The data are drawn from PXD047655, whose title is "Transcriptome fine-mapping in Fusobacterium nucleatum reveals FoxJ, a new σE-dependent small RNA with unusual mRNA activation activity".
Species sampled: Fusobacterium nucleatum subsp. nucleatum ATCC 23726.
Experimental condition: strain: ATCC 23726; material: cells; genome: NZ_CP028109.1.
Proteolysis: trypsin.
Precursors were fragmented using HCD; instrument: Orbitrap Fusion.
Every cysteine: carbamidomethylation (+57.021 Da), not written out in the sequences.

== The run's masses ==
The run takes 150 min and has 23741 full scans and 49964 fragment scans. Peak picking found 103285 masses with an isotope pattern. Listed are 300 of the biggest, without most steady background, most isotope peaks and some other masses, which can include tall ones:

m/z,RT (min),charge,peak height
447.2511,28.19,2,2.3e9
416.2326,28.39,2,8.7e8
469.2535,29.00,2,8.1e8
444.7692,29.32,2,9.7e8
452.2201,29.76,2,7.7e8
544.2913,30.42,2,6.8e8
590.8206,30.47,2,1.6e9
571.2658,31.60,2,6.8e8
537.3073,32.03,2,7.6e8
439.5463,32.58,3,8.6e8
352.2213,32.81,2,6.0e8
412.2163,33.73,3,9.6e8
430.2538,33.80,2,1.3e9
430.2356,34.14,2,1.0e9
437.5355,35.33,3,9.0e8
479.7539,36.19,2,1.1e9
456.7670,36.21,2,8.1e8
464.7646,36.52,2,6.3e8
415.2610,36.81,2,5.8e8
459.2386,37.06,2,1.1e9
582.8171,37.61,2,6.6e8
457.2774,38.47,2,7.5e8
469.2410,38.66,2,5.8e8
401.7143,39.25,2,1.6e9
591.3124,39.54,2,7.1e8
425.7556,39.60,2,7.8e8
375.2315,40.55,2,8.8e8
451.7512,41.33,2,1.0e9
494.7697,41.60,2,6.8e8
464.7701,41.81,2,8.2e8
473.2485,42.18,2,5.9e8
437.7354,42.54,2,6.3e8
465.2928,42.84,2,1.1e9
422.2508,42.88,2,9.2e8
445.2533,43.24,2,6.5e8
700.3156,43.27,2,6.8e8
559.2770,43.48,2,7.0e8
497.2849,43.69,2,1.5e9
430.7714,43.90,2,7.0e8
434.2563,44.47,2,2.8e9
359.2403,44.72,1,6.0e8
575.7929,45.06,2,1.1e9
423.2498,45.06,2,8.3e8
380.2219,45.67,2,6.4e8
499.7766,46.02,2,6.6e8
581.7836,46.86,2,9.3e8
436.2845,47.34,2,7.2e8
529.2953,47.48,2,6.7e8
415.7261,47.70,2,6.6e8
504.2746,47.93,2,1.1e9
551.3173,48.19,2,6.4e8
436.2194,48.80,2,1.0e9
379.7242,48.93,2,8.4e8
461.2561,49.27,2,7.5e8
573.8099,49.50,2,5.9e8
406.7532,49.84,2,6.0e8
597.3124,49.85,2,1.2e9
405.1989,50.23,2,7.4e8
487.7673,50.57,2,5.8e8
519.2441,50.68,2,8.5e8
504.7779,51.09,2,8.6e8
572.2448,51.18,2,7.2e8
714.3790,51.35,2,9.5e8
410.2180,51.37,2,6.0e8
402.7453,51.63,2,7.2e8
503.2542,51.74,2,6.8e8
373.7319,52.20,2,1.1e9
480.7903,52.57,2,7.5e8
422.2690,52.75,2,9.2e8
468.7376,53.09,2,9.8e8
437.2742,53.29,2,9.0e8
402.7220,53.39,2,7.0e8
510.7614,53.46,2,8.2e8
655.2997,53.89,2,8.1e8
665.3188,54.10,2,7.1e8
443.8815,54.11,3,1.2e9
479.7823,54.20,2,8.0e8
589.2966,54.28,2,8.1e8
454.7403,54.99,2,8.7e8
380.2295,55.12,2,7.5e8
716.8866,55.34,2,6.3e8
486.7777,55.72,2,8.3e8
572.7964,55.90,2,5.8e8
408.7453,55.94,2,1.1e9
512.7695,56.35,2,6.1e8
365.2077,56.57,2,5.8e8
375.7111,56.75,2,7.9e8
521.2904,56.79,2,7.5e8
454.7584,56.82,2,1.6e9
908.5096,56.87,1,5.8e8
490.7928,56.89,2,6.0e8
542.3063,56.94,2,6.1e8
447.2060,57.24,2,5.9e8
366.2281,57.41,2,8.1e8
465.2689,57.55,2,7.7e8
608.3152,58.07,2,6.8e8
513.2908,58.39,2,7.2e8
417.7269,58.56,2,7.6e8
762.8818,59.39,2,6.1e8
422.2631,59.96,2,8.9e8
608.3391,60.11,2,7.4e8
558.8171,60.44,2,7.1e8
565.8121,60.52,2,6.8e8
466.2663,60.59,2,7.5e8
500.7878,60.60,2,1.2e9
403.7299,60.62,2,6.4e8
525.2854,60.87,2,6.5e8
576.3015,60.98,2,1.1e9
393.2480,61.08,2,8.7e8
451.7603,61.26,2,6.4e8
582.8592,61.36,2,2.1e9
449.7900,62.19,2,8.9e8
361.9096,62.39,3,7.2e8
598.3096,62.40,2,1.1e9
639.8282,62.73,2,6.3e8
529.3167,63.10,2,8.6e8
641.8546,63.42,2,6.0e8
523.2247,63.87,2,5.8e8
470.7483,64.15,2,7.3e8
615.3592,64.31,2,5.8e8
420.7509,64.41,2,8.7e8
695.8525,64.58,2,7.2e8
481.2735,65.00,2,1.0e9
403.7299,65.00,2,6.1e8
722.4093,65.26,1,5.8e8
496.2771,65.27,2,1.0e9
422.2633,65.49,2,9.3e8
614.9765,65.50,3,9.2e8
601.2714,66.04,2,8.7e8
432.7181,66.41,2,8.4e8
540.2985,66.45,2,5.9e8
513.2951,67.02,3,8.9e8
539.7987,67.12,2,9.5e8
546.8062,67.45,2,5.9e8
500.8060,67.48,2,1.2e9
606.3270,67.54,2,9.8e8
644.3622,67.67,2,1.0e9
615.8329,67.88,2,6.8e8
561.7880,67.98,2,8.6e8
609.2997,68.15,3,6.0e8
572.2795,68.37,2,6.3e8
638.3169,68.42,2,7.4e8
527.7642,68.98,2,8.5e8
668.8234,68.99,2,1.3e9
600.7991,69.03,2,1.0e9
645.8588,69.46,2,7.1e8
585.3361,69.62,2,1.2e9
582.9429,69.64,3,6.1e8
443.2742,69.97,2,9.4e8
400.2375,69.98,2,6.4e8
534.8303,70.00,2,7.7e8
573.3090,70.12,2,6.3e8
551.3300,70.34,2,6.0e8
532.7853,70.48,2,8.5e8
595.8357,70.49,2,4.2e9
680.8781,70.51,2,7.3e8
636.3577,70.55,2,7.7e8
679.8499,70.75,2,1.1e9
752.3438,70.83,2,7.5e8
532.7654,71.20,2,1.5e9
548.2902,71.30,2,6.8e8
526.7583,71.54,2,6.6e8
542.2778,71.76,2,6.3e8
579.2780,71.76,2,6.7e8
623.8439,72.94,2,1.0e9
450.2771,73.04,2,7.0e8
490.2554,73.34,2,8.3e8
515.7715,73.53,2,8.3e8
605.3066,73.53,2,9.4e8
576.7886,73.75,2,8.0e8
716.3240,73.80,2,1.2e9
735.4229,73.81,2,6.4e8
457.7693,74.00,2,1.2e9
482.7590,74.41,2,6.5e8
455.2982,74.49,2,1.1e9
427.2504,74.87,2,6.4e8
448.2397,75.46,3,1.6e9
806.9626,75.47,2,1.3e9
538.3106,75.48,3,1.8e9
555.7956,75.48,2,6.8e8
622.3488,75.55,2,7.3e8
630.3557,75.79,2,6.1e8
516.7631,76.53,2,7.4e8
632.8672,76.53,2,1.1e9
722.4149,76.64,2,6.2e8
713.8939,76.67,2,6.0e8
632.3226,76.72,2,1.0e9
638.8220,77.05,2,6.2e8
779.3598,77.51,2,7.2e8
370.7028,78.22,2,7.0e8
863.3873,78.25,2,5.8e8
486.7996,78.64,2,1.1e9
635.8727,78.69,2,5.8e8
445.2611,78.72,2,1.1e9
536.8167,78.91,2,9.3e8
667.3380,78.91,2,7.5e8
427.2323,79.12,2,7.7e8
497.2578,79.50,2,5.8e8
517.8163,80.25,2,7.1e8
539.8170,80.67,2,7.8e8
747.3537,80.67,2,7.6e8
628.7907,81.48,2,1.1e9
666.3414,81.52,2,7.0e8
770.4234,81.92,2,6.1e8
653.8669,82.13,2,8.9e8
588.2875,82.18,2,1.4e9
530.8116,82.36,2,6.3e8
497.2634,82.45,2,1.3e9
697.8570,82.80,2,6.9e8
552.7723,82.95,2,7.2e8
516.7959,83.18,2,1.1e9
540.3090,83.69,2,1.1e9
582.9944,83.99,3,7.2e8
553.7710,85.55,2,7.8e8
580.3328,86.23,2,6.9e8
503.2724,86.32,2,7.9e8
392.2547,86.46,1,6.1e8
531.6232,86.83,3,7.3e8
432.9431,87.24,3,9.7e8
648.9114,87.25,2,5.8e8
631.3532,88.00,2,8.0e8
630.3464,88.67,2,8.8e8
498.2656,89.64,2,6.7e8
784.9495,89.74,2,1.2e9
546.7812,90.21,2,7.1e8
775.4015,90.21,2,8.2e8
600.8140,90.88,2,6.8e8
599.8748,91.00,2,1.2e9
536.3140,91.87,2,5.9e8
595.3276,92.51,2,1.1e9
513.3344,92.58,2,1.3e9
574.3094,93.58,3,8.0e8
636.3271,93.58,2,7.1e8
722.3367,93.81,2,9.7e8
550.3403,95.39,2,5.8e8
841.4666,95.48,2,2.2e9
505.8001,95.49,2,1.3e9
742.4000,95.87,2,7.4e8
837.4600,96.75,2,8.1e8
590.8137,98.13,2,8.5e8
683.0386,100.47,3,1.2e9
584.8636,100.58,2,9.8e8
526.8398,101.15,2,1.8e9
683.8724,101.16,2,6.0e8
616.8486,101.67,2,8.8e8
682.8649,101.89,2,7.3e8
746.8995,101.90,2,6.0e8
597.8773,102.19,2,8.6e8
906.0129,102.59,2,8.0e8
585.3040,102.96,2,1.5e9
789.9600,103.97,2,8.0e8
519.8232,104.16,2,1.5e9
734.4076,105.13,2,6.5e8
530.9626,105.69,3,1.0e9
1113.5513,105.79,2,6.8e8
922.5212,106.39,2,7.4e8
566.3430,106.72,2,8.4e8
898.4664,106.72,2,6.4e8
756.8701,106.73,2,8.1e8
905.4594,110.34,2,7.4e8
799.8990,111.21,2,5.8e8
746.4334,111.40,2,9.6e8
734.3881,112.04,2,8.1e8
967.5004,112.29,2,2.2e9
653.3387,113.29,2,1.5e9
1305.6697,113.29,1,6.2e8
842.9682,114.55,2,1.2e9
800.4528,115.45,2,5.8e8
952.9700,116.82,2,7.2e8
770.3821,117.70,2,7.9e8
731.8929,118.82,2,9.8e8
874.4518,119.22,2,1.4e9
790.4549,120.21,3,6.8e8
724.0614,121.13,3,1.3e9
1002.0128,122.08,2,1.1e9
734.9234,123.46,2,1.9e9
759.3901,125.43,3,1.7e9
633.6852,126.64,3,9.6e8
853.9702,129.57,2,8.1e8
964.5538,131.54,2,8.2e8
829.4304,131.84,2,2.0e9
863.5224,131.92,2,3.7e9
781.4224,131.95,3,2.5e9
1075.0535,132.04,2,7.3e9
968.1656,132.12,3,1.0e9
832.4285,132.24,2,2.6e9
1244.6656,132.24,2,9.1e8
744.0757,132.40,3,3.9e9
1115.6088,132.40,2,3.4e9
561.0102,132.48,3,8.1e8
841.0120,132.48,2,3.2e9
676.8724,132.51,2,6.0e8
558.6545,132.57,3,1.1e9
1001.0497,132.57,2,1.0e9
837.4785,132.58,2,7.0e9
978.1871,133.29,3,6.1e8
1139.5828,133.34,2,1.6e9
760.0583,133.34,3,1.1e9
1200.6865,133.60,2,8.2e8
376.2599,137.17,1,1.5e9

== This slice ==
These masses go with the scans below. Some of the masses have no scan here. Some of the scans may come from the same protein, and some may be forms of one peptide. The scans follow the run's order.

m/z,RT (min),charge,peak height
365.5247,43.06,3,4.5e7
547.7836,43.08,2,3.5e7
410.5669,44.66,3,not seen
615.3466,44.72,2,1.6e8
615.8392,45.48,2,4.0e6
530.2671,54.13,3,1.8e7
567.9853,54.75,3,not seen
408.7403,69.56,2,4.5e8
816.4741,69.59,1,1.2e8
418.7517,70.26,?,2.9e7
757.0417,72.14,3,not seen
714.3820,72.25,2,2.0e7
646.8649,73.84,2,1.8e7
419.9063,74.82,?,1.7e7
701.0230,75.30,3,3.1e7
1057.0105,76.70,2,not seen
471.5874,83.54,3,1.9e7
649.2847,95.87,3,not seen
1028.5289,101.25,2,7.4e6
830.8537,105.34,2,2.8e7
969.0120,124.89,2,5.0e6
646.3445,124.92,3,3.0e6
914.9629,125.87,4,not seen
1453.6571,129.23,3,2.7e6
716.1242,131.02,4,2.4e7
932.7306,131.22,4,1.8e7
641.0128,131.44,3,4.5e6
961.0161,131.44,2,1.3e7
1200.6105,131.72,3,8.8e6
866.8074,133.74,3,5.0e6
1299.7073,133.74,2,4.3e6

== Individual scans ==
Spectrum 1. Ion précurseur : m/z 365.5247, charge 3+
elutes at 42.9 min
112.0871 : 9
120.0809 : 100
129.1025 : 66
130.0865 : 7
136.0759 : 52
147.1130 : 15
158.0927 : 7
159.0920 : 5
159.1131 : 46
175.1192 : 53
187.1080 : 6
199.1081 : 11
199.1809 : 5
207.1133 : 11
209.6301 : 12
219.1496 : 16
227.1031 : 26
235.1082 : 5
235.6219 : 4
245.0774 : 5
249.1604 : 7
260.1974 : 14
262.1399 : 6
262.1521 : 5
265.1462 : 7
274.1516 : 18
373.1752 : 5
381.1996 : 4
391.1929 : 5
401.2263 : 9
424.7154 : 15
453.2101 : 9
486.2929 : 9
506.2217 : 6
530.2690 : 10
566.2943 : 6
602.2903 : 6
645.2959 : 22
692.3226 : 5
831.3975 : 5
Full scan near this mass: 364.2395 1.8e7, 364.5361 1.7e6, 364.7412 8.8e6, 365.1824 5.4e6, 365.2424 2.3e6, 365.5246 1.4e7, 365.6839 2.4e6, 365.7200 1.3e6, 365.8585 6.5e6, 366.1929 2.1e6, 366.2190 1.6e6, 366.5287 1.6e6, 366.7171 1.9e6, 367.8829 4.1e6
Potential peptides:
- VFSVDESRR	99%
From: Imidazolonepropionase (hutI, Q8RFG1)
Assigned peaks: 175.1192 [y1], 209.6301 [y3++], 274.1516 [y4++], 381.1996 [y6++], 424.7154 [y7++], 158.0927 [y1-NH3], 401.2263 [y3-NH3], 265.1462 [y4-H2O++], 645.2959 [y5-NH3], 831.3975 [y7-NH3], 219.1496 [a2], 159.1131 [int. SV-CO], 187.1080 [int. SV], 207.1133 [int. FS-CO], 235.1082 [int. FS], 245.0774 [int. DE], 112.0871 [imm. R-NH3], 120.0809 [imm. F]

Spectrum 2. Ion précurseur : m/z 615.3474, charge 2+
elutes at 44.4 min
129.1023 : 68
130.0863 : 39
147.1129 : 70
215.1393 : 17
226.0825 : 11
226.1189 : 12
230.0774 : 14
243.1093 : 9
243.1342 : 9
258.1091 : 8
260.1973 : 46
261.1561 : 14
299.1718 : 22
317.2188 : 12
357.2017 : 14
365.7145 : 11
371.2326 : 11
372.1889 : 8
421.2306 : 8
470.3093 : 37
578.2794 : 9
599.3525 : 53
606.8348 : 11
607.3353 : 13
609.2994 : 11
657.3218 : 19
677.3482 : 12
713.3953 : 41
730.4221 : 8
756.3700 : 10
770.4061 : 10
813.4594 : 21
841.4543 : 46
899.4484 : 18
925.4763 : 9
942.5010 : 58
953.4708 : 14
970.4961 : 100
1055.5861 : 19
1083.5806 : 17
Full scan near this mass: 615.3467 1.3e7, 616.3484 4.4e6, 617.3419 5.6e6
Potential peptides:
- RLTVENQELK	99%
From: Hep/Hag repeat protein (HMPREF0397_0351, D5RAW6)
Assigned peaks: 147.1129 [y1], 260.1973 [y2], 470.3093 [b4], 599.3525 [b5], 713.3953 [b6], 357.2017 [b6++], 841.4543 [b7], 421.2306 [b7++], 970.4961 [b8], 1083.5806 [b9], 129.1023 [y1-H2O], 130.0863 [y1-NH3], 371.2326 [y3-H2O], 953.4708 [b8-NH3], 813.4594 [a7], 942.5010 [a8], 1055.5861 [a9], 606.8348 [prec-NH3++], 215.1393 [int. LT], 243.1093 [int. NQ], 243.1342 [int. EL], 258.1091 [int. QE], 607.3353 [prec-NH3++ M+1]

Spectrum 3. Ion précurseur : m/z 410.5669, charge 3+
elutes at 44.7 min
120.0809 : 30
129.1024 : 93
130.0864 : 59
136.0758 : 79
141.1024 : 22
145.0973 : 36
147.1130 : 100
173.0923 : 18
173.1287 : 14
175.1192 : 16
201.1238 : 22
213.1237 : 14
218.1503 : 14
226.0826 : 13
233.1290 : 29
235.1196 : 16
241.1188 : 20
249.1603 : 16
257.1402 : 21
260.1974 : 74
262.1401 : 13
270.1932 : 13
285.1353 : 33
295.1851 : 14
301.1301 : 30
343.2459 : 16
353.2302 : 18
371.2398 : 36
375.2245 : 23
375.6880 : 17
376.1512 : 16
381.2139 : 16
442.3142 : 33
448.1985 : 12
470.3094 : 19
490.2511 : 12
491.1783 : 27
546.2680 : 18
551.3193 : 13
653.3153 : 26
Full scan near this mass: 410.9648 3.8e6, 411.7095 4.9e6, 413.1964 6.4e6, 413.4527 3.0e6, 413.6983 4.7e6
Same neutral mass as scan 2, in a different charge state and at about the same time. The peaks in common include that scan's b4, y1 and y2.
Potential peptides:
- RLTVENQELK	99%
From: Hep/Hag repeat protein (HMPREF0397_0351, D5RAW6)
Assigned peaks: 147.1130 [y1], 260.1974 [y2], 270.1932 [b2], 371.2398 [b3], 470.3094 [b4], 129.1024 [y1-H2O], 130.0864 [y1-NH3], 353.2302 [b3-H2O], 343.2459 [a3], 442.3142 [a4]

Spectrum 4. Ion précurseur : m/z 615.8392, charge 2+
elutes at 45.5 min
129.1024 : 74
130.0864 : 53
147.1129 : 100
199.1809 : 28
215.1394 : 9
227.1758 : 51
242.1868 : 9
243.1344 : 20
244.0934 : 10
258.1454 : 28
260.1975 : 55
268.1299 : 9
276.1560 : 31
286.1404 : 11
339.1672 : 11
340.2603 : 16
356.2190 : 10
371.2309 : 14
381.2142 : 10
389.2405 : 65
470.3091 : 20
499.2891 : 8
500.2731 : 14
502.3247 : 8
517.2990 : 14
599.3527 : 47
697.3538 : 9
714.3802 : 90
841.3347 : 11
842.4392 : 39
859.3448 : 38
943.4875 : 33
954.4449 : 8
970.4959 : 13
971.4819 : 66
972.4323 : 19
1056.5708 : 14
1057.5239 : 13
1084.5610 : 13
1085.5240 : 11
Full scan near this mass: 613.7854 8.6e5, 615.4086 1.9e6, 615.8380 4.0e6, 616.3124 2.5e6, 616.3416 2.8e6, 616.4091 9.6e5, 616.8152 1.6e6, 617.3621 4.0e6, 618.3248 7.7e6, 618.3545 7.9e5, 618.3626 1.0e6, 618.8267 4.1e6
Against scan 2, this peptide measures about 0.98 Da heavier. Shared peaks include that scan's b4, b5, y1 and y2. Moved by the same mass: that scan's b6 to 714.3802, b7 to 842.4392, b8 to 971.4819, b9 to 1084.5610.
Potential peptides:
- RLTVEN[Deamidated]QELK	99%
From: Hep/Hag repeat protein (HMPREF0397_0351, D5RAW6)
Assigned peaks: 147.1129 [y1], 260.1975 [y2], 389.2405 [y3], 517.2990 [y4], 470.3091 [b4], 599.3527 [b5], 714.3802 [b6], 842.4392 [b7], 971.4819 [b8], 1084.5610 [b9], 129.1024 [y1-H2O], 130.0864 [y1-NH3], 242.1868 [y2-H2O], 371.2309 [y3-H2O], 499.2891 [y4-H2O], 500.2731 [y4-NH3], 697.3538 [b6-NH3], 943.4875 [a8], 1056.5708 [a9], 215.1394 [int. LT], 243.1344 [int. EL], 244.0934 [int. N[Deamidated]Q]

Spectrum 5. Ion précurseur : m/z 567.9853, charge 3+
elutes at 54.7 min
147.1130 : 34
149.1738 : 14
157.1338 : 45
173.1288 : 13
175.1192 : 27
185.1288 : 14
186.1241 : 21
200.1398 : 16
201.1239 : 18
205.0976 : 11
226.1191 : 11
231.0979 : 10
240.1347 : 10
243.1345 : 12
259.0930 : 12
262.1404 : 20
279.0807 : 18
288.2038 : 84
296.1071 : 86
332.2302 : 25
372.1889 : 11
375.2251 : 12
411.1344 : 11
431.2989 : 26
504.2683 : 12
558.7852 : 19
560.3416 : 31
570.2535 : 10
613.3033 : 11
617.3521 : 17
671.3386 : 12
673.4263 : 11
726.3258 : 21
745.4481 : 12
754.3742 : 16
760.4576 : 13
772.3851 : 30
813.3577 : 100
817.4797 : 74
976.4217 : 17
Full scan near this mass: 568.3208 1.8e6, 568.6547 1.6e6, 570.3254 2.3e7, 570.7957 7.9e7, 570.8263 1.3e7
Potential peptides:
- AIDKQDTIGSIEVGKK	99%
From: Imidazolonepropionase (hutI, Q8RFG1)
Assigned peaks: 147.1130 [y1], 332.2302 [y3], 431.2989 [y4], 560.3416 [y5], 673.4263 [y6], 760.4576 [y7], 817.4797 [y8], 185.1288 [b2], 671.3386 [b6], 772.3851 [b7], 754.3742 [b7-H2O], 157.1338 [a2], 372.1889 [int. DKQ]

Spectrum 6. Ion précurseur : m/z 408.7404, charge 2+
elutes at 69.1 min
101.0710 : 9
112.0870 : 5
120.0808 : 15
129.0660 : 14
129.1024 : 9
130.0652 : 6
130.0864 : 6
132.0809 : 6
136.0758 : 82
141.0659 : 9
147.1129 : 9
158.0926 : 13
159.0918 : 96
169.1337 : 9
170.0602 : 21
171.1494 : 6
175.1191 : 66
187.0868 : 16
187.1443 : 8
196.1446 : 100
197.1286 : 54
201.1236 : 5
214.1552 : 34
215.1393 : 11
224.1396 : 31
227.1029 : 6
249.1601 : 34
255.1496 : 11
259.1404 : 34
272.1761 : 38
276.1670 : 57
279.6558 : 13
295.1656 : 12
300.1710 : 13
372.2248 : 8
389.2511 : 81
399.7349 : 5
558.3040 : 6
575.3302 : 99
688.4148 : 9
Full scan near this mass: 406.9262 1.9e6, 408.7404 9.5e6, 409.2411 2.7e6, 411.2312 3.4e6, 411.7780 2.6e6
Potential peptides:
- QIVMLGR	95%
From: FtsK/SpoIIIE domain-containing protein (PSR69_09160, A0AAX3MCX5)
Assigned peaks: 175.1191 [y1], 575.3302 [y5], 688.4148 [y6], 158.0926 [y1-NH3], 558.3040 [y5-NH3], 279.6558 [y5-NH3++], 224.1396 [b2-H2O], 101.0710 [a1], 214.1552 [a2], 399.7349 [prec-H2O++], 112.0870 [imm. R-NH3]

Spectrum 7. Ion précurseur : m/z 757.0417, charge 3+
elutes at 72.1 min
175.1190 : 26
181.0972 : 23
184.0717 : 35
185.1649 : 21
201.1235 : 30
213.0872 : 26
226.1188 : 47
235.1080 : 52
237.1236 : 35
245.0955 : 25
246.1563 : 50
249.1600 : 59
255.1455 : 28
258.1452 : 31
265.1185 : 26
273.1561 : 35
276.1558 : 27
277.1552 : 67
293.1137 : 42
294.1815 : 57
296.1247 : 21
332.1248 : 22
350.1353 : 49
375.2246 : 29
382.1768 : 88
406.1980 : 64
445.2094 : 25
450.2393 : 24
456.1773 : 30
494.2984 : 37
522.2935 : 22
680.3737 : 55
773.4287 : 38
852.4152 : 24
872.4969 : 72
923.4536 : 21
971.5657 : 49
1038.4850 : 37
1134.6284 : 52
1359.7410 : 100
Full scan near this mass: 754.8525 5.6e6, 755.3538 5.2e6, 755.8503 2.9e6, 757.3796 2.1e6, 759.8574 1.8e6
Potential peptides:
- GSGVTYDETPQYVVQNEVKR	90%
From: Hep/Hag repeat protein (HMPREF0397_0351, D5RAW6)
Assigned peaks: 175.1190 [y1], 773.4287 [y6], 872.4969 [y7], 971.5657 [y8], 1134.6284 [y9], 1359.7410 [y11], 680.3737 [y11++], 184.0717 [b3-H2O], 258.1452 [int. GVT]

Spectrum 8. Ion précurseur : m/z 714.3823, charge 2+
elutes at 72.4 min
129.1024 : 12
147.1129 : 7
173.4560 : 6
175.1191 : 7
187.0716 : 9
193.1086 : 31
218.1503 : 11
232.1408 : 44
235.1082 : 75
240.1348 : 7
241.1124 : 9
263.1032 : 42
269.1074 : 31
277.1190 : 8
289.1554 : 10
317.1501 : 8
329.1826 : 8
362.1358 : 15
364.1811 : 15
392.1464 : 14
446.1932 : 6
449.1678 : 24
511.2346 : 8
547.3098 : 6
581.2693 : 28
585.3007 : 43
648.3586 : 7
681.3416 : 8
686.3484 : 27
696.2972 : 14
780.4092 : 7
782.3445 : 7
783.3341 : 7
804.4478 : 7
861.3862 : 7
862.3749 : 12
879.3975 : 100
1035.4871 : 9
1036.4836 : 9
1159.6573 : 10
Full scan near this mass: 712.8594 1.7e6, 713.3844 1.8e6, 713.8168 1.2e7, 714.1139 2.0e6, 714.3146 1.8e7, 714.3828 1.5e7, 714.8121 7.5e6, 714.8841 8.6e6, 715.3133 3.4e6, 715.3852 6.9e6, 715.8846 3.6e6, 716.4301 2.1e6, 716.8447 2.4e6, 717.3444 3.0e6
Potential peptides:
- HMLELGVTTVEAK	99%
From: Imidazolonepropionase (hutI, Q8RFG1)
Assigned peaks: 147.1129 [y1], 218.1503 [y2], 547.3098 [y5], 648.3586 [y6], 804.4478 [y8], 1159.6573 [y11], 269.1074 [b2], 511.2346 [b4], 681.3416 [b6], 780.4092 [b7], 129.1024 [y1-H2O], 329.1826 [y3-H2O], 364.1811 [b3-H2O], 241.1124 [a2]

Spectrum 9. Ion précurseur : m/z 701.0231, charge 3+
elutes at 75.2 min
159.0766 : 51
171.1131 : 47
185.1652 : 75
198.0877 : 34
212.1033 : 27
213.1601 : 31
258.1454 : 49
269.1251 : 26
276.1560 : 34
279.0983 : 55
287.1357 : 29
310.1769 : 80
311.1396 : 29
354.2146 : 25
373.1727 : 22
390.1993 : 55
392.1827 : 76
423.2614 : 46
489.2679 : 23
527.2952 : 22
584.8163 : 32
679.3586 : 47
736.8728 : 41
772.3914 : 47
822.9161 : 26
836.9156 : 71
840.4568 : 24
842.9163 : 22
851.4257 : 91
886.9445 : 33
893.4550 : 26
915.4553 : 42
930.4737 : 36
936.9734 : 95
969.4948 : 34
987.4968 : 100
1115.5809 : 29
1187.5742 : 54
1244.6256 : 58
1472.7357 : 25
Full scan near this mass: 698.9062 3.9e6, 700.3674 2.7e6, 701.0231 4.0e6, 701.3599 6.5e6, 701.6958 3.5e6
Potential peptides:
- LGTGAGTADIENLRNEVNEK	99%
From: Hep/Hag repeat protein (HMPREF0397_0351, D5RAW6)
Assigned peaks: 276.1560 [y2], 390.1993 [y3], 489.2679 [y4], 1115.5809 [y9], 1244.6256 [y10], 679.3586 [y11++], 1472.7357 [y12], 736.8728 [y12++], 772.3914 [y13++], 822.9161 [y14++], 851.4257 [y15++], 886.9445 [y16++], 915.4553 [y17++], 171.1131 [b2], 258.1454 [y2-H2O], 373.1727 [y3-NH3], 842.9163 [y15-NH3++], 287.1357 [int. GTGA]

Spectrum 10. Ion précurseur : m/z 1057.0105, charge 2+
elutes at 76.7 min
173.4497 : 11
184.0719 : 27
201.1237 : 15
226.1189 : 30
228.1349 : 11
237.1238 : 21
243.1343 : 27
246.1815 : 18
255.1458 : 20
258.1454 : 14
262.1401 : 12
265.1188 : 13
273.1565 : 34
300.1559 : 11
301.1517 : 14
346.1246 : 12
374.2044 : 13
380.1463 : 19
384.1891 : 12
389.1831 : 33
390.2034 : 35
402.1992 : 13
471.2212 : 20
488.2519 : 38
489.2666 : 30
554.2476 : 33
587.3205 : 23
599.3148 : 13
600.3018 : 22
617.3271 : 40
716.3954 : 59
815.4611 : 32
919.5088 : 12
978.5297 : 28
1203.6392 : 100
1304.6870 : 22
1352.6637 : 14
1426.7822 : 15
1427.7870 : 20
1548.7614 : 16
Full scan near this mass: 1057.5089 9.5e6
Relative to scan 7, this peptide measures about 156.10 Da lighter. Moved by the same mass: that scan's y6 to 617.3271 (y5 here), y7 to 716.3954 (y6 here), y8 to 815.4611 (y7 here), y9 to 978.5297 (y8 here), y11 to 1203.6392 (y10 here).
Potential peptides:
- GSGVTYDETPQYVVQNEVK	99%
From: Hep/Hag repeat protein (HMPREF0397_0351, D5RAW6)
Assigned peaks: 246.1815 [y2], 489.2666 [y4], 617.3271 [y5], 716.3954 [y6], 815.4611 [y7], 978.5297 [y8], 1203.6392 [y10], 1304.6870 [y11], 1548.7614 [y13], 301.1517 [b4], 402.1992 [b5], 599.3148 [y5-H2O], 600.3018 [y5-NH3], 184.0719 [b3-H2O], 384.1891 [b5-H2O], 273.1565 [a4], 374.2044 [a5], 201.1237 [int. VT], 226.1189 [int. PQ], 228.1349 [int. VQ], 237.1238 [int. TY-CO], 258.1454 [int. GVT], 265.1188 [int. TY], 346.1246 [int. DET], 380.1463 [int. TYD], 389.1831 [int. PQY], 471.2212 [int. VQNE], 488.2519 [int. PQYV], 587.3205 [int. PQYVV]

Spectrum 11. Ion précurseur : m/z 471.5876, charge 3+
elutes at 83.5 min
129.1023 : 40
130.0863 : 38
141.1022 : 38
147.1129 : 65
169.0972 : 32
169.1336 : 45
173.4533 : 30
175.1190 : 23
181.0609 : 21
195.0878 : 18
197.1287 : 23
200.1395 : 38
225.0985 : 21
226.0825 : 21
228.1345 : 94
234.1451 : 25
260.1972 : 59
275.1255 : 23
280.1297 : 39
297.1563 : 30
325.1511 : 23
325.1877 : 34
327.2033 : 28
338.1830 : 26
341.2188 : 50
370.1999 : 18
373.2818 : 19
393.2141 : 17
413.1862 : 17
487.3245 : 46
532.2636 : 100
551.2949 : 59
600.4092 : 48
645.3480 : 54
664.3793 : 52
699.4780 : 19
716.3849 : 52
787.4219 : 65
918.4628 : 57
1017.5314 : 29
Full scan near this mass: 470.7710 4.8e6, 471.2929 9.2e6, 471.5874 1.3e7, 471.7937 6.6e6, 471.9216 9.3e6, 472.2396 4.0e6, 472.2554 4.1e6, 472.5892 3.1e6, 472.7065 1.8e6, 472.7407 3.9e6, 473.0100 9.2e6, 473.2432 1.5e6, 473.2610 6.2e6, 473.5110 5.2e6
Potential peptides:
- APVQVMAALGHYR	98%
From: Hep/Hag repeat protein (HMPREF0397_0351, D5RAW6)
Assigned peaks: 175.1190 [y1], 338.1830 [y2], 532.2636 [y4], 645.3480 [y5], 716.3849 [y6], 787.4219 [y7], 918.4628 [y8], 1017.5314 [y9], 169.0972 [b2], 141.1022 [a2], 325.1877 [int. PVQ], 327.2033 [int. VQV]
Probably co-isolated: QNVLNLIK (2+, m/z 471.29): 147.1129 [y1], 260.1972 [y2], 373.2818 [y3], 487.3245 [y4], 600.4092 [y5], 699.4780 [y6]

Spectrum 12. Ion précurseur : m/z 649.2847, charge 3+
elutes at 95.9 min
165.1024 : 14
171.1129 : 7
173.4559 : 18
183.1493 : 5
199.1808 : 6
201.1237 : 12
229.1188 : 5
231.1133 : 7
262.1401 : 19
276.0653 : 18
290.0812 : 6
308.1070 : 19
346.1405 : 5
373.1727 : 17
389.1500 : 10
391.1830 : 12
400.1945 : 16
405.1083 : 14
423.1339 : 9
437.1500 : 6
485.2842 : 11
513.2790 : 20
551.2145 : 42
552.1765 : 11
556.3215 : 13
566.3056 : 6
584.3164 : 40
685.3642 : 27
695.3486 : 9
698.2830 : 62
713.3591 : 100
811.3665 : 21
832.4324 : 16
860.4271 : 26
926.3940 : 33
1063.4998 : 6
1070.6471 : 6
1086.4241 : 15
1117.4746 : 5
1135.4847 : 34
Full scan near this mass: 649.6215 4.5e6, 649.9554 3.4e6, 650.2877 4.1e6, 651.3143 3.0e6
Potential peptides:
- ERNLAEFCDIFCEDK	99%
From: Imidazolonepropionase (hutI, Q8RFG1)
Assigned peaks: 262.1401 [y2], 391.1830 [y3], 551.2145 [y4], 698.2830 [y5], 811.3665 [y6], 926.3940 [y7], 1086.4241 [y8], 400.1945 [b3], 513.2790 [b4], 584.3164 [b5], 713.3591 [b6], 860.4271 [b7], 1135.4847 [b9], 373.1727 [y3-H2O], 566.3056 [b5-H2O], 695.3486 [b6-H2O], 1117.4746 [b9-H2O], 485.2842 [a4], 556.3215 [a5], 685.3642 [a6], 832.4324 [a7], 201.1237 [int. DI-CO], 229.1188 [int. DI], 276.0653 [int. CD], 290.0812 [int. CE], 308.1070 [int. FC], 389.1500 [int. CDI], 405.1083 [int. CED], 423.1339 [int. FCD], 437.1500 [int. EFC], 552.1765 [int. EFCD]

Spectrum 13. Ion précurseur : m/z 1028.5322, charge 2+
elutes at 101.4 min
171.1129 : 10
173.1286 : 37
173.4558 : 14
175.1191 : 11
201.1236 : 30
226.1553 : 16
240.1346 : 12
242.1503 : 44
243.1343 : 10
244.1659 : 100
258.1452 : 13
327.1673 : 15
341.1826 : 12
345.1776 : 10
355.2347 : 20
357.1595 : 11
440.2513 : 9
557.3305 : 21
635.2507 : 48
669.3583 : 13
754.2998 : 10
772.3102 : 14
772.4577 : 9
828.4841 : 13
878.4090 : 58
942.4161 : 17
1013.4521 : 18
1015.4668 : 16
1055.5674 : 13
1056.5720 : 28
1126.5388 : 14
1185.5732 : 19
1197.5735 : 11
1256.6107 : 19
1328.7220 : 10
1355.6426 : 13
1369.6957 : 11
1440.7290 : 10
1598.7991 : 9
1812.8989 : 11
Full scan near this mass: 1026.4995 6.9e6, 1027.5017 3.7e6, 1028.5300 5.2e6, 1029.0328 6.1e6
Potential peptides:
- TVGSLSAALAGLHPMQYDPK	99%
From: Hep/Hag repeat protein (HMPREF0397_0351, D5RAW6)
Assigned peaks: 244.1659 [y2], 878.4090 [y7], 1015.4668 [y8], 1185.5732 [y10], 1256.6107 [y11], 1369.6957 [y12], 1440.7290 [y13], 1598.7991 [y15], 201.1236 [b2], 258.1452 [b3], 345.1776 [b4], 1812.8989 [b18], 226.1553 [y2-H2O], 341.1826 [y3-H2O], 240.1346 [b3-H2O], 327.1673 [b4-H2O], 440.2513 [b5-H2O], 669.3583 [b8-H2O], 173.1286 [a2], 171.1129 [int. GL], 242.1503 [int. LAG], 355.2347 [int. LAGL], 357.1595 [int. PMQ], 635.2507 [int. PMQYD]

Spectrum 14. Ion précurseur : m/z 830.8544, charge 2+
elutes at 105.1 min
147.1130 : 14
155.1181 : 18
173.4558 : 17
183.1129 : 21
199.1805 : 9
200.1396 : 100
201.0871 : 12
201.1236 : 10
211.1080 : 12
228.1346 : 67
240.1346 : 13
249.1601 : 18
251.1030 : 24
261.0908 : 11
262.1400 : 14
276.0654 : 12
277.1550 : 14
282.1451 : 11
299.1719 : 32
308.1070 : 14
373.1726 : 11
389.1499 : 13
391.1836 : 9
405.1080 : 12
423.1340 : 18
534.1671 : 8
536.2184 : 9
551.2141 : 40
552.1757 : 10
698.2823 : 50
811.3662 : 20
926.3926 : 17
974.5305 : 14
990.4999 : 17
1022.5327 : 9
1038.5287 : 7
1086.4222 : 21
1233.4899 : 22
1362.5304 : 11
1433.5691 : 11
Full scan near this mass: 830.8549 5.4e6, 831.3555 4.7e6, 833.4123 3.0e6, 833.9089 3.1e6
Relative to scan 12, the neutral mass is about 285.14 Da lighter. Shared peaks include scan 12's y2, y3, y4, y5, y6, y7 and y8. Shifted by that mass: that scan's b4 to 228.1346 (b2 here), b5 to 299.1719 (b3 here).
Potential peptides:
- NLAEFCDIFCEDK	99%
From: Imidazolonepropionase (hutI, Q8RFG1)
Assigned peaks: 147.1130 [y1], 262.1400 [y2], 391.1836 [y3], 551.2141 [y4], 698.2823 [y5], 811.3662 [y6], 926.3926 [y7], 1086.4222 [y8], 1233.4899 [y9], 1362.5304 [y10], 1433.5691 [y11], 228.1346 [b2], 299.1719 [b3], 373.1726 [y3-H2O], 211.1080 [b2-NH3], 282.1451 [b3-NH3], 200.1396 [a2], 201.0871 [int. AE], 276.0654 [int. CD], 308.1070 [int. FC], 389.1499 [int. CDI], 405.1080 [int. CED], 423.1340 [int. FCD], 536.2184 [int. FCDI], 552.1757 [int. EFCD]

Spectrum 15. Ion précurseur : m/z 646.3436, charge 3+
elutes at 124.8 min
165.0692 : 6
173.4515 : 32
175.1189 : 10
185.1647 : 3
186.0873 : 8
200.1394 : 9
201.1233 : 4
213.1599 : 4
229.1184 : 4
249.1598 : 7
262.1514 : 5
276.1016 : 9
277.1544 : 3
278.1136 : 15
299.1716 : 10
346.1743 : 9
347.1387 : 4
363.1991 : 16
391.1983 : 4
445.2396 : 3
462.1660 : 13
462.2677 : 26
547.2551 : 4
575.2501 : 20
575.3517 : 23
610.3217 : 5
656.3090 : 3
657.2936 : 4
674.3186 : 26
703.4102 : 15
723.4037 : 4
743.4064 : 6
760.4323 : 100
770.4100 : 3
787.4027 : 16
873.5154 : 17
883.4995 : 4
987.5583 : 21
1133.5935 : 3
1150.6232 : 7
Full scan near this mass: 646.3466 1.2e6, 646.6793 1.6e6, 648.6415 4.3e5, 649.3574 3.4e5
Potential peptides:
- M[Oxidation]QADLVLYNIGQLVTSR	99%
From: Imidazolonepropionase (hutI, Q8RFG1)
Assigned peaks: 175.1189 [y1], 262.1514 [y2], 363.1991 [y3], 462.2677 [y4], 575.3517 [y5], 703.4102 [y6], 760.4323 [y7], 873.5154 [y8], 987.5583 [y9], 1150.6232 [y10], 276.1016 [b2], 347.1387 [b3], 462.1660 [b4], 575.2501 [b5], 674.3186 [b6], 787.4027 [b7], 346.1743 [y3-NH3], 445.2396 [y4-NH3], 743.4064 [y7-NH3], 1133.5935 [y10-NH3], 610.3217 [b6-CH4SO], 656.3090 [b6-H2O], 657.2936 [b6-NH3], 723.4037 [b7-CH4SO], 547.2551 [a5], 185.1647 [int. LV-CO], 186.0873 [int. GQ], 201.1233 [int. VT], 213.1599 [int. LV], 229.1184 [int. DL], 249.1598 [int. LY-CO], 277.1544 [int. LY], 278.1136 [int. YN], 299.1716 [int. IGQ], 391.1983 [int. LYN]

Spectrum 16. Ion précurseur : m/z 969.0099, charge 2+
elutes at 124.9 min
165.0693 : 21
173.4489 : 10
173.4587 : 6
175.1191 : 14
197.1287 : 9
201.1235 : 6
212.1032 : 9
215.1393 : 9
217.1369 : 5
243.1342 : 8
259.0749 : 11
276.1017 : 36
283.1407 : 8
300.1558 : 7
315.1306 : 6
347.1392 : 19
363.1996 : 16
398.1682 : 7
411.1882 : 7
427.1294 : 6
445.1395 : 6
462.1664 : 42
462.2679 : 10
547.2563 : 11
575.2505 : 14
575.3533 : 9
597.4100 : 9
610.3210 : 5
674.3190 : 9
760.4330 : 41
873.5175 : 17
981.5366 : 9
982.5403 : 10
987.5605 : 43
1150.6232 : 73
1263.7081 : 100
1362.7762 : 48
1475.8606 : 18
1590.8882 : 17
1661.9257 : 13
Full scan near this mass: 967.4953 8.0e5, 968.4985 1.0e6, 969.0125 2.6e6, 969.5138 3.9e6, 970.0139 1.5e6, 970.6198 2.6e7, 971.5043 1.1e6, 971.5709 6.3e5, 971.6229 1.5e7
The same neutral mass as scan 15, in a different charge state and at about the same time. The peaks in common include that scan's y1, y3, y4, y5, y7, y8, y9 and y10.
Potential peptides:
- M[Oxidation]QADLVLYNIGQLVTSR	99%
From: Imidazolonepropionase (hutI, Q8RFG1)
Assigned peaks: 175.1191 [y1], 363.1996 [y3], 462.2679 [y4], 575.3533 [y5], 760.4330 [y7], 873.5175 [y8], 987.5605 [y9], 1150.6232 [y10], 1263.7081 [y11], 1362.7762 [y12], 1475.8606 [y13], 1590.8882 [y14], 1661.9257 [y15], 276.1017 [b2], 347.1392 [b3], 462.1664 [b4], 575.2505 [b5], 674.3190 [b6], 212.1032 [b2-CH4SO], 259.0749 [b2-NH3], 283.1407 [b3-CH4SO], 398.1682 [b4-CH4SO], 445.1395 [b4-NH3], 610.3210 [b6-CH4SO], 547.2563 [a5], 201.1235 [int. VT], 300.1558 [int. ADL], 315.1306 [int. QAD]

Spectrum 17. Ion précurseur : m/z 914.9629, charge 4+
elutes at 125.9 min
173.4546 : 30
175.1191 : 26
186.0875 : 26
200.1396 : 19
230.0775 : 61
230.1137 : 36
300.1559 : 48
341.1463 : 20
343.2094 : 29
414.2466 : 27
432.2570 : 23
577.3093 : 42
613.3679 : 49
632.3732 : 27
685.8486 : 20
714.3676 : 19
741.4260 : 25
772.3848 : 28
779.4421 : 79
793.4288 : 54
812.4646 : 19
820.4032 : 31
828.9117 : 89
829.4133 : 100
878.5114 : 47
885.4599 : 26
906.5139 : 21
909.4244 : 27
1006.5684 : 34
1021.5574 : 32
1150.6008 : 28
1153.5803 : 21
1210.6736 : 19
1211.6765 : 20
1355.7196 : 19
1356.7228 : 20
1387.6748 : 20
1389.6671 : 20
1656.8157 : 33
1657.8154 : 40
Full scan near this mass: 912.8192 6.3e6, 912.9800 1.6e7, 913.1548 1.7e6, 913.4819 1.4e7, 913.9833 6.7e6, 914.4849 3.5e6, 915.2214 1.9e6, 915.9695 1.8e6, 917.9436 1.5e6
Potential peptides: unknown

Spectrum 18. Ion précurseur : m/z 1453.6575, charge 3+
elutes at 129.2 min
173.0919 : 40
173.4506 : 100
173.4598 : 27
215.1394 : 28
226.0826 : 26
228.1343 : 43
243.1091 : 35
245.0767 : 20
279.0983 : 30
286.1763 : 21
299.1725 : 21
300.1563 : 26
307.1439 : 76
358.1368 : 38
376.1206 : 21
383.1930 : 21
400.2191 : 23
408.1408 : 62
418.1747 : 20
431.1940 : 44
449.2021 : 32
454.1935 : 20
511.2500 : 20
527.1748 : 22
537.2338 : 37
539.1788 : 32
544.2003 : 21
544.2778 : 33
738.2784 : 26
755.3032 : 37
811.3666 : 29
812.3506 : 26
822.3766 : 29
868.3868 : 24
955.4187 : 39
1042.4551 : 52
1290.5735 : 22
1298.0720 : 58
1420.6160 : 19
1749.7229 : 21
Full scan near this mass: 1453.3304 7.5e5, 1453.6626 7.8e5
Potential peptides: none found

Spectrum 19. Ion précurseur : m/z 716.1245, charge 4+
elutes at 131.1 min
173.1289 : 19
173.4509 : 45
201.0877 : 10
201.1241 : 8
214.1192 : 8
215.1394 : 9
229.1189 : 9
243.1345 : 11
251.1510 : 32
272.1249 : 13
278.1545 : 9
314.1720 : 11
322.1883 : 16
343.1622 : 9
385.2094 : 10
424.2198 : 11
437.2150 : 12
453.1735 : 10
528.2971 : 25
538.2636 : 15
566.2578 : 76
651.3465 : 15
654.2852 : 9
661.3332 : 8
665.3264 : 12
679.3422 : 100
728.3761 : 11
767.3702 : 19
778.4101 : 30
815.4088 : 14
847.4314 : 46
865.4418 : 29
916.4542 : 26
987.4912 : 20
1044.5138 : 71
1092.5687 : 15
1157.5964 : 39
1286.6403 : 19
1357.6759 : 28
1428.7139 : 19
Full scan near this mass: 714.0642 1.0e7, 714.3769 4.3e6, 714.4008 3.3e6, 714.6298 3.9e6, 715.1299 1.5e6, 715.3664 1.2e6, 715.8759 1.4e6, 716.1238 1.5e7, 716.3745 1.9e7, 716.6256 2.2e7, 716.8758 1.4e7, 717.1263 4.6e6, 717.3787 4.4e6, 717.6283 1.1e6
Potential peptides:
- IHADEIVSLGGVELAAELGATSAEHLMK	50%
- IHADEIVSLGGVELAAEIGATSAEHLMK	50%
From: Imidazolonepropionase (hutI, Q8RFG1)
Assigned peaks under the best match: 278.1545 [y2], 528.2971 [y4], 728.3761 [y6], 815.4088 [y7], 916.4542 [y8], 987.4912 [y9], 1044.5138 [y10], 1157.5964 [y11], 1286.6403 [y12], 1357.6759 [y13], 1428.7139 [y14], 847.4314 [y25+++], 251.1510 [b2], 322.1883 [b3], 437.2150 [b4], 566.2578 [b5], 679.3422 [b6], 778.4101 [b7], 865.4418 [b8], 1092.5687 [b11], 661.3332 [b6-H2O], 424.2198 [b8-H2O++], 538.2636 [a5], 651.3465 [a6], 173.1289 [int. SL-CO], 201.0877 [int. AE], 201.1241 [int. SL], 214.1192 [int. GGV], 215.1394 [int. EI-CO], 229.1189 [int. VE], 243.1345 [int. EI], 272.1249 [int. AAE], 314.1720 [int. ELA], 343.1622 [int. GGVE], 385.2094 [int. ELAA], 453.1735 [int. HADE]

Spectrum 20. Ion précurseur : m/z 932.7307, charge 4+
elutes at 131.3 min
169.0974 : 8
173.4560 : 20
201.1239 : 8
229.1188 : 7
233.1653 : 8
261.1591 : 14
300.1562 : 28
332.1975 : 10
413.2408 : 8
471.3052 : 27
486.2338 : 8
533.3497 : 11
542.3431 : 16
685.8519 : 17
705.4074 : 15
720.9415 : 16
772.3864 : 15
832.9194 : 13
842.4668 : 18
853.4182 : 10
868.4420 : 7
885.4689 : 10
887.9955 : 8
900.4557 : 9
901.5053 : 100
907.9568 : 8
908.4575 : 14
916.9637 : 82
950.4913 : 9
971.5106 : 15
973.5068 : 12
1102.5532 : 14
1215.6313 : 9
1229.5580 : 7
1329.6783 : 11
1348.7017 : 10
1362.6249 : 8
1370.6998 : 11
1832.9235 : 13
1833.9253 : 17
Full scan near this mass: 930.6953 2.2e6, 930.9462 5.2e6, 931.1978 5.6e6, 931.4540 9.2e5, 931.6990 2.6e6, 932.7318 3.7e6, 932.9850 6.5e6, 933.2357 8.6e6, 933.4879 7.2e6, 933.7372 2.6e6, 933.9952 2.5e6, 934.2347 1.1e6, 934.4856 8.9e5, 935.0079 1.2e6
Potential peptides:
- ITDSGINALANSNVIADLLPATSFNLMEHYAPARK	90%
From: Imidazolonepropionase (hutI, Q8RFG1)
Assigned peaks: 471.3052 [y4], 542.3431 [y5], 705.4074 [y6], 842.4668 [y7], 971.5106 [y8], 1102.5532 [y9], 1215.6313 [y10], 1329.6783 [y11], 832.9194 [y14++], 868.4420 [y15++], 1832.9235 [y16], 916.9637 [y16++], 973.5068 [y17++], 772.3864 [b8], 885.4689 [b9], 1370.6998 [b14], 907.9568 [y16-H2O++], 908.4575 [y16-NH3++], 169.0974 [int. PA], 201.1239 [int. DL-CO], 229.1188 [int. DL], 300.1562 [int. IAD], 413.2408 [int. IADL], 1833.9253 [y16 M+1]

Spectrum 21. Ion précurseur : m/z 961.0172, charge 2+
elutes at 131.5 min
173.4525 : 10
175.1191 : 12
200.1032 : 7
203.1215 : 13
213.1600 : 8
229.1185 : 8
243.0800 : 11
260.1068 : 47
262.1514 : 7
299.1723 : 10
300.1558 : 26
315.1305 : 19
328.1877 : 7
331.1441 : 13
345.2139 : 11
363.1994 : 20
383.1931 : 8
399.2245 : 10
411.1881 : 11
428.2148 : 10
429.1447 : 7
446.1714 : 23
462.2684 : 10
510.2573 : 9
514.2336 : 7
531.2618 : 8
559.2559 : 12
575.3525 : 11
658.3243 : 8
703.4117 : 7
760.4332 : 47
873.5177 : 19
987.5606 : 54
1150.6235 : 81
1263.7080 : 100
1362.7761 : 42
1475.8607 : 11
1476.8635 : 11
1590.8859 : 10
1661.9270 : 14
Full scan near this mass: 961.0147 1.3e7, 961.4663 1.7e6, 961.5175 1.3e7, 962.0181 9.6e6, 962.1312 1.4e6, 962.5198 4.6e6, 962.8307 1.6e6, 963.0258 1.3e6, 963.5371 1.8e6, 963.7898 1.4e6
Relative to scan 16, the neutral mass is about 15.99 Da lighter. Shared peaks include that scan's y8, y9, y10, y11, y12, y13, y14 and y15. Shifted by that mass: scan 16's b4 to 446.1714, b5 to 559.2559, b6 to 658.3243.
Potential peptides:
- MQADLVLYNIGQLVTSR	99%
From: Imidazolonepropionase (hutI, Q8RFG1)
Assigned peaks: 175.1191 [y1], 262.1514 [y2], 363.1994 [y3], 462.2684 [y4], 575.3525 [y5], 703.4117 [y6], 760.4332 [y7], 873.5177 [y8], 987.5606 [y9], 1150.6235 [y10], 1263.7080 [y11], 1362.7761 [y12], 1475.8607 [y13], 1590.8859 [y14], 1661.9270 [y15], 260.1068 [b2], 331.1441 [b3], 446.1714 [b4], 559.2559 [b5], 658.3243 [b6], 243.0800 [b2-NH3], 429.1447 [b4-NH3], 531.2618 [a5], 200.1032 [int. QA], 213.1600 [int. LV], 229.1185 [int. DL], 299.1723 [int. IGQ], 300.1558 [int. ADL], 315.1305 [int. QAD], 328.1877 [int. DLV], 399.2245 [int. ADLV], 428.2148 [int. QADL], 1476.8635 [y13 M+1]

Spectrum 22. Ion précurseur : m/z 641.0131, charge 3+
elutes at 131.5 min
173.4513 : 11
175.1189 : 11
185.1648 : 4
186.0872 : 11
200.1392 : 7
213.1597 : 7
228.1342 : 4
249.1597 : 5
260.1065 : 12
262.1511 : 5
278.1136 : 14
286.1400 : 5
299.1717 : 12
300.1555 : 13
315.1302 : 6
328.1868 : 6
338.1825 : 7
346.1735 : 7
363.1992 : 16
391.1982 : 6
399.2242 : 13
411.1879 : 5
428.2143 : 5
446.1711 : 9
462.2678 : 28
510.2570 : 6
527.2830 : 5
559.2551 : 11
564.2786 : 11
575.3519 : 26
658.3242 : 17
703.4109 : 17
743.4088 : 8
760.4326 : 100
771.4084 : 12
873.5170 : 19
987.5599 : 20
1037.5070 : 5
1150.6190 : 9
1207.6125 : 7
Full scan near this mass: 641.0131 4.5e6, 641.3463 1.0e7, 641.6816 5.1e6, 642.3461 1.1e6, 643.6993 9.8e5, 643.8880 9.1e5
The same neutral mass as scan 21, in a different charge state and at about the same time. The peaks in common include scan 21's y3, y4, y5, y6, y7, y8, y9 and y10.
Potential peptides:
- MQADLVLYNIGQLVTSR	99%
From: Imidazolonepropionase (hutI, Q8RFG1)
Assigned peaks: 175.1189 [y1], 262.1511 [y2], 363.1992 [y3], 462.2678 [y4], 575.3519 [y5], 703.4109 [y6], 760.4326 [y7], 873.5170 [y8], 987.5599 [y9], 1150.6190 [y10], 260.1065 [b2], 446.1711 [b4], 559.2551 [b5], 658.3242 [b6], 771.4084 [b7], 346.1735 [y3-NH3], 743.4088 [y7-NH3], 185.1648 [int. LV-CO], 186.0872 [int. GQ], 200.1392 [int. NI-CO], 213.1597 [int. LV], 228.1342 [int. NI], 278.1136 [int. YN], 299.1717 [int. IGQ], 300.1555 [int. ADL], 315.1302 [int. QAD], 328.1868 [int. DLV], 391.1982 [int. LYN], 399.2242 [int. ADLV], 428.2143 [int. QADL]

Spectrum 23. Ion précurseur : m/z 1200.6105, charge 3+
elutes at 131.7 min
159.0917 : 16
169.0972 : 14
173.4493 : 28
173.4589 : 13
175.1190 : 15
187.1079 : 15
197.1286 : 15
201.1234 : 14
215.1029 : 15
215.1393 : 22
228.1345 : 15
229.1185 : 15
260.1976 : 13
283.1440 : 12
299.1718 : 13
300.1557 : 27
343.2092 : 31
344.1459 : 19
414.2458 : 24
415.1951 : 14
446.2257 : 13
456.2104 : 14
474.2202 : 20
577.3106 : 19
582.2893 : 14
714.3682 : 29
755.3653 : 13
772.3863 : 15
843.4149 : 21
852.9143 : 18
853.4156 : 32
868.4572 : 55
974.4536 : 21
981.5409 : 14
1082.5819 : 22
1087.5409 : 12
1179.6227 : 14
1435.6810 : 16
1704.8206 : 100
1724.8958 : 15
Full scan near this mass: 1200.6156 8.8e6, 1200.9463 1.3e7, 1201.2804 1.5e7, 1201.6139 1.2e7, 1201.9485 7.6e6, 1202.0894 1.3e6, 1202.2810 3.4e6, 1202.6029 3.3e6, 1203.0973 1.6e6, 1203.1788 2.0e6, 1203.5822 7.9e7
Against scan 20, the neutral mass is about 128.08 Da lighter. Shared peaks include that scan's b8. Moved by the same mass: that scan's y6 to 577.3106 (y5 here), y7 to 714.3682 (y6 here), y8 to 843.4149 (y7 here), y9 to 974.4536 (y8 here), y10 to 1087.5409 (y9 here).
Potential peptides:
- ITDSGINALANSNVIADLLPATSFNLMEHYAPAR	90%
From: Imidazolonepropionase (hutI, Q8RFG1)
Assigned peaks: 175.1190 [y1], 343.2092 [y3], 414.2458 [y4], 577.3106 [y5], 714.3682 [y6], 843.4149 [y7], 974.4536 [y8], 1087.5409 [y9], 1435.6810 [y12], 1704.8206 [y15], 852.9143 [y15++], 215.1393 [b2], 474.2202 [b5], 772.3863 [b8], 197.1286 [b2-H2O], 456.2104 [b5-H2O], 755.3653 [b8-NH3], 446.2257 [a5], 169.0972 [int. PA], 201.1234 [int. DL-CO], 228.1345 [int. IN], 229.1185 [int. DL], 299.1718 [int. INA], 300.1557 [int. IAD], 415.1951 [int. NSNV], 853.4156 [y15++ M+1]

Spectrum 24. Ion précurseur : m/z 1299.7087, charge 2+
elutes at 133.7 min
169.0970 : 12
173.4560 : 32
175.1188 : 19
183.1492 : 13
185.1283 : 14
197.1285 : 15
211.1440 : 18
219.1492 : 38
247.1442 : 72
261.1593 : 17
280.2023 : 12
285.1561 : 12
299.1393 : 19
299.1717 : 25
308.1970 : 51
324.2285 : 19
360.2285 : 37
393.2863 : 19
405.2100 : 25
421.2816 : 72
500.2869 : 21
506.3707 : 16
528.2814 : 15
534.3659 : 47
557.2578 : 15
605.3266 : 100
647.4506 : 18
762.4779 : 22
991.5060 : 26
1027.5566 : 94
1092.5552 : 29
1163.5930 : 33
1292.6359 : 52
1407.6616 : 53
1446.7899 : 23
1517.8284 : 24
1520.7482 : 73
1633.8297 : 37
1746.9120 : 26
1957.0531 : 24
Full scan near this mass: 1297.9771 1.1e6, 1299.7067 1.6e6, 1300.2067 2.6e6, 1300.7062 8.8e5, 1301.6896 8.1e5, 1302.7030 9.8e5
Potential peptides:
- VFLANPPILILDEATSALDSITER	99%
From: ABC transporter, ATP-binding protein (HMPREF0397_0955, D5RCM0)
Assigned peaks: 175.1188 [y1], 405.2100 [y3], 605.3266 [y5], 991.5060 [y9], 1092.5552 [y10], 1163.5930 [y11], 1292.6359 [y12], 1407.6616 [y13], 1520.7482 [y14], 1633.8297 [y15], 1746.9120 [y16], 1957.0531 [y18], 1027.5566 [y19++], 247.1442 [b2], 360.2285 [b3], 500.2869 [y4-H2O], 528.2814 [b5-NH3], 219.1492 [a2], 183.1492 [int. PI-CO], 185.1283 [int. LA], 211.1440 [int. PI], 261.1593 [int. FL], 299.1717 [int. LAN], 308.1970 [int. PPI], 324.2285 [int. PIL], 421.2816 [int. PPIL], 534.3659 [int. PPILI], 647.4506 [int. PPILIL]

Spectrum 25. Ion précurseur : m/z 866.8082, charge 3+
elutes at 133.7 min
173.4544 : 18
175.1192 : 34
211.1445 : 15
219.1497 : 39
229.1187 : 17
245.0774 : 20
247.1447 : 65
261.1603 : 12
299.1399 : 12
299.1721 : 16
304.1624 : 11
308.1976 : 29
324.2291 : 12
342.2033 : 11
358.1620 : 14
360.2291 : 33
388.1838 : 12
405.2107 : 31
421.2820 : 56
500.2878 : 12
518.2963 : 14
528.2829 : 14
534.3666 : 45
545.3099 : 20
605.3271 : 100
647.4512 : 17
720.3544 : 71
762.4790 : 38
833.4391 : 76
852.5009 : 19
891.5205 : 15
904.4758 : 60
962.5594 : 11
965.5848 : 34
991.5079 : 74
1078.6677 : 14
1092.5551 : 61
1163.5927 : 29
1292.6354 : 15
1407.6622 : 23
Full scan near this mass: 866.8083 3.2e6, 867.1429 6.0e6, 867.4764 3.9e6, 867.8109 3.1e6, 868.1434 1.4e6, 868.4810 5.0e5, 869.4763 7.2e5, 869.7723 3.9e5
The same neutral mass as scan 24, in a different charge state and at about the same time. Recurring here: that scan's y1, y3, y5, y9, y10, y11, y12 and y13.
Potential peptides:
- VFLANPPILILDEATSALDSITER	99%
From: ABC transporter, ATP-binding protein (HMPREF0397_0955, D5RCM0)
Assigned peaks: 175.1192 [y1], 304.1624 [y2], 405.2107 [y3], 518.2963 [y4], 605.3271 [y5], 720.3544 [y6], 833.4391 [y7], 904.4758 [y8], 991.5079 [y9], 1092.5551 [y10], 1163.5927 [y11], 1292.6354 [y12], 1407.6622 [y13], 247.1447 [b2], 360.2291 [b3], 545.3099 [b5], 852.5009 [b8], 965.5848 [b9], 1078.6677 [b10], 388.1838 [y3-NH3], 500.2878 [y4-H2O], 528.2829 [b5-NH3], 219.1497 [a2], 211.1445 [int. PI], 229.1187 [int. LD], 245.0774 [int. DE], 261.1603 [int. FL], 299.1721 [int. LAN], 308.1976 [int. PPI], 324.2291 [int. PIL], 342.2033 [int. ILD], 358.1620 [int. LDE], 421.2820 [int. PPIL], 534.3666 [int. PPILI], 647.4512 [int. PPILIL]

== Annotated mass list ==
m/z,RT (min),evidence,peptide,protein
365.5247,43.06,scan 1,VFSVDESRR,hutI
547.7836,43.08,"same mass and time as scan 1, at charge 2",VFSVDESRR,hutI
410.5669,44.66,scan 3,RLTVENQELK,Hep/Hag repeat protein (D5RAW6)
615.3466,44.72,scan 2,RLTVENQELK,Hep/Hag repeat protein (D5RAW6)
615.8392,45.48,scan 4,RLTVEN[Deamidated]QELK,Hep/Hag repeat protein (D5RAW6)
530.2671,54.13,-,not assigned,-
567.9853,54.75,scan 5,AIDKQDTIGSIEVGKK,hutI
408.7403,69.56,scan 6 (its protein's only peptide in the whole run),QIVMLGR,FtsK/SpoIIIE domain-containing protein (A0AAX3MCX5) (rests on one peptide)
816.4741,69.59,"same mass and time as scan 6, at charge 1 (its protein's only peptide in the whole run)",QIVMLGR,FtsK/SpoIIIE domain-containing protein (A0AAX3MCX5) (rests on one peptide)
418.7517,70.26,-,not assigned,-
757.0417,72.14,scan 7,GSGVTYDETPQYVVQNEVKR,Hep/Hag repeat protein (D5RAW6)
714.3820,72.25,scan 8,HMLELGVTTVEAK,hutI
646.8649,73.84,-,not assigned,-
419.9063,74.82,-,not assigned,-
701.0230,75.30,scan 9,LGTGAGTADIENLRNEVNEK,Hep/Hag repeat protein (D5RAW6)
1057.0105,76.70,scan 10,GSGVTYDETPQYVVQNEVK,Hep/Hag repeat protein (D5RAW6)
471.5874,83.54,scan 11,APVQVMAALGHYR,Hep/Hag repeat protein (D5RAW6)
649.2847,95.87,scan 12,ERNLAEFCDIFCEDK,hutI
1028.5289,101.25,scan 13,TVGSLSAALAGLHPMQYDPK,Hep/Hag repeat protein (D5RAW6)
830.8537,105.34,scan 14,NLAEFCDIFCEDK,hutI
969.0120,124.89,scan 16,M[Oxidation]QADLVLYNIGQLVTSR,hutI
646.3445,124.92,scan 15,M[Oxidation]QADLVLYNIGQLVTSR,hutI
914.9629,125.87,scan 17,not assigned,-
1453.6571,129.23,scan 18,not assigned,-
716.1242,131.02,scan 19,IHADEIVSLGGVELAAELGATSAEHLMK (I or L uncertain),hutI
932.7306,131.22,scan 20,ITDSGINALANSNVIADLLPATSFNLMEHYAPARK,hutI
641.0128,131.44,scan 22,MQADLVLYNIGQLVTSR,hutI
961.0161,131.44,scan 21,MQADLVLYNIGQLVTSR,hutI
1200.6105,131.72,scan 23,ITDSGINALANSNVIADLLPATSFNLMEHYAPAR,hutI
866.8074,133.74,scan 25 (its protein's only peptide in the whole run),VFLANPPILILDEATSALDSITER,"ABC transporter, ATP-binding protein (D5RCM0) (rests on one peptide)"
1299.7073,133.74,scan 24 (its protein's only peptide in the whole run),VFLANPPILILDEATSALDSITER,"ABC transporter, ATP-binding protein (D5RCM0) (rests on one peptide)"

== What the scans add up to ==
- Scans 1, 5, 8, 12, 14, 15, 16, 19, 20, 21, 22 and 23: 9 peptides of Imidazolonepropionase (hutI, Q8RFG1). These scans cover residues 1-17, 136-148, 210-233, 247-309 and 362-377 of its 413 residues.
- Scans 2, 3, 4, 7, 9, 10, 11 and 13: 6 peptides of Hep/Hag repeat protein (HMPREF0397_0351, D5RAW6). These scans cover residues 340-359, 369-401 and 447-475 of its 492 residues.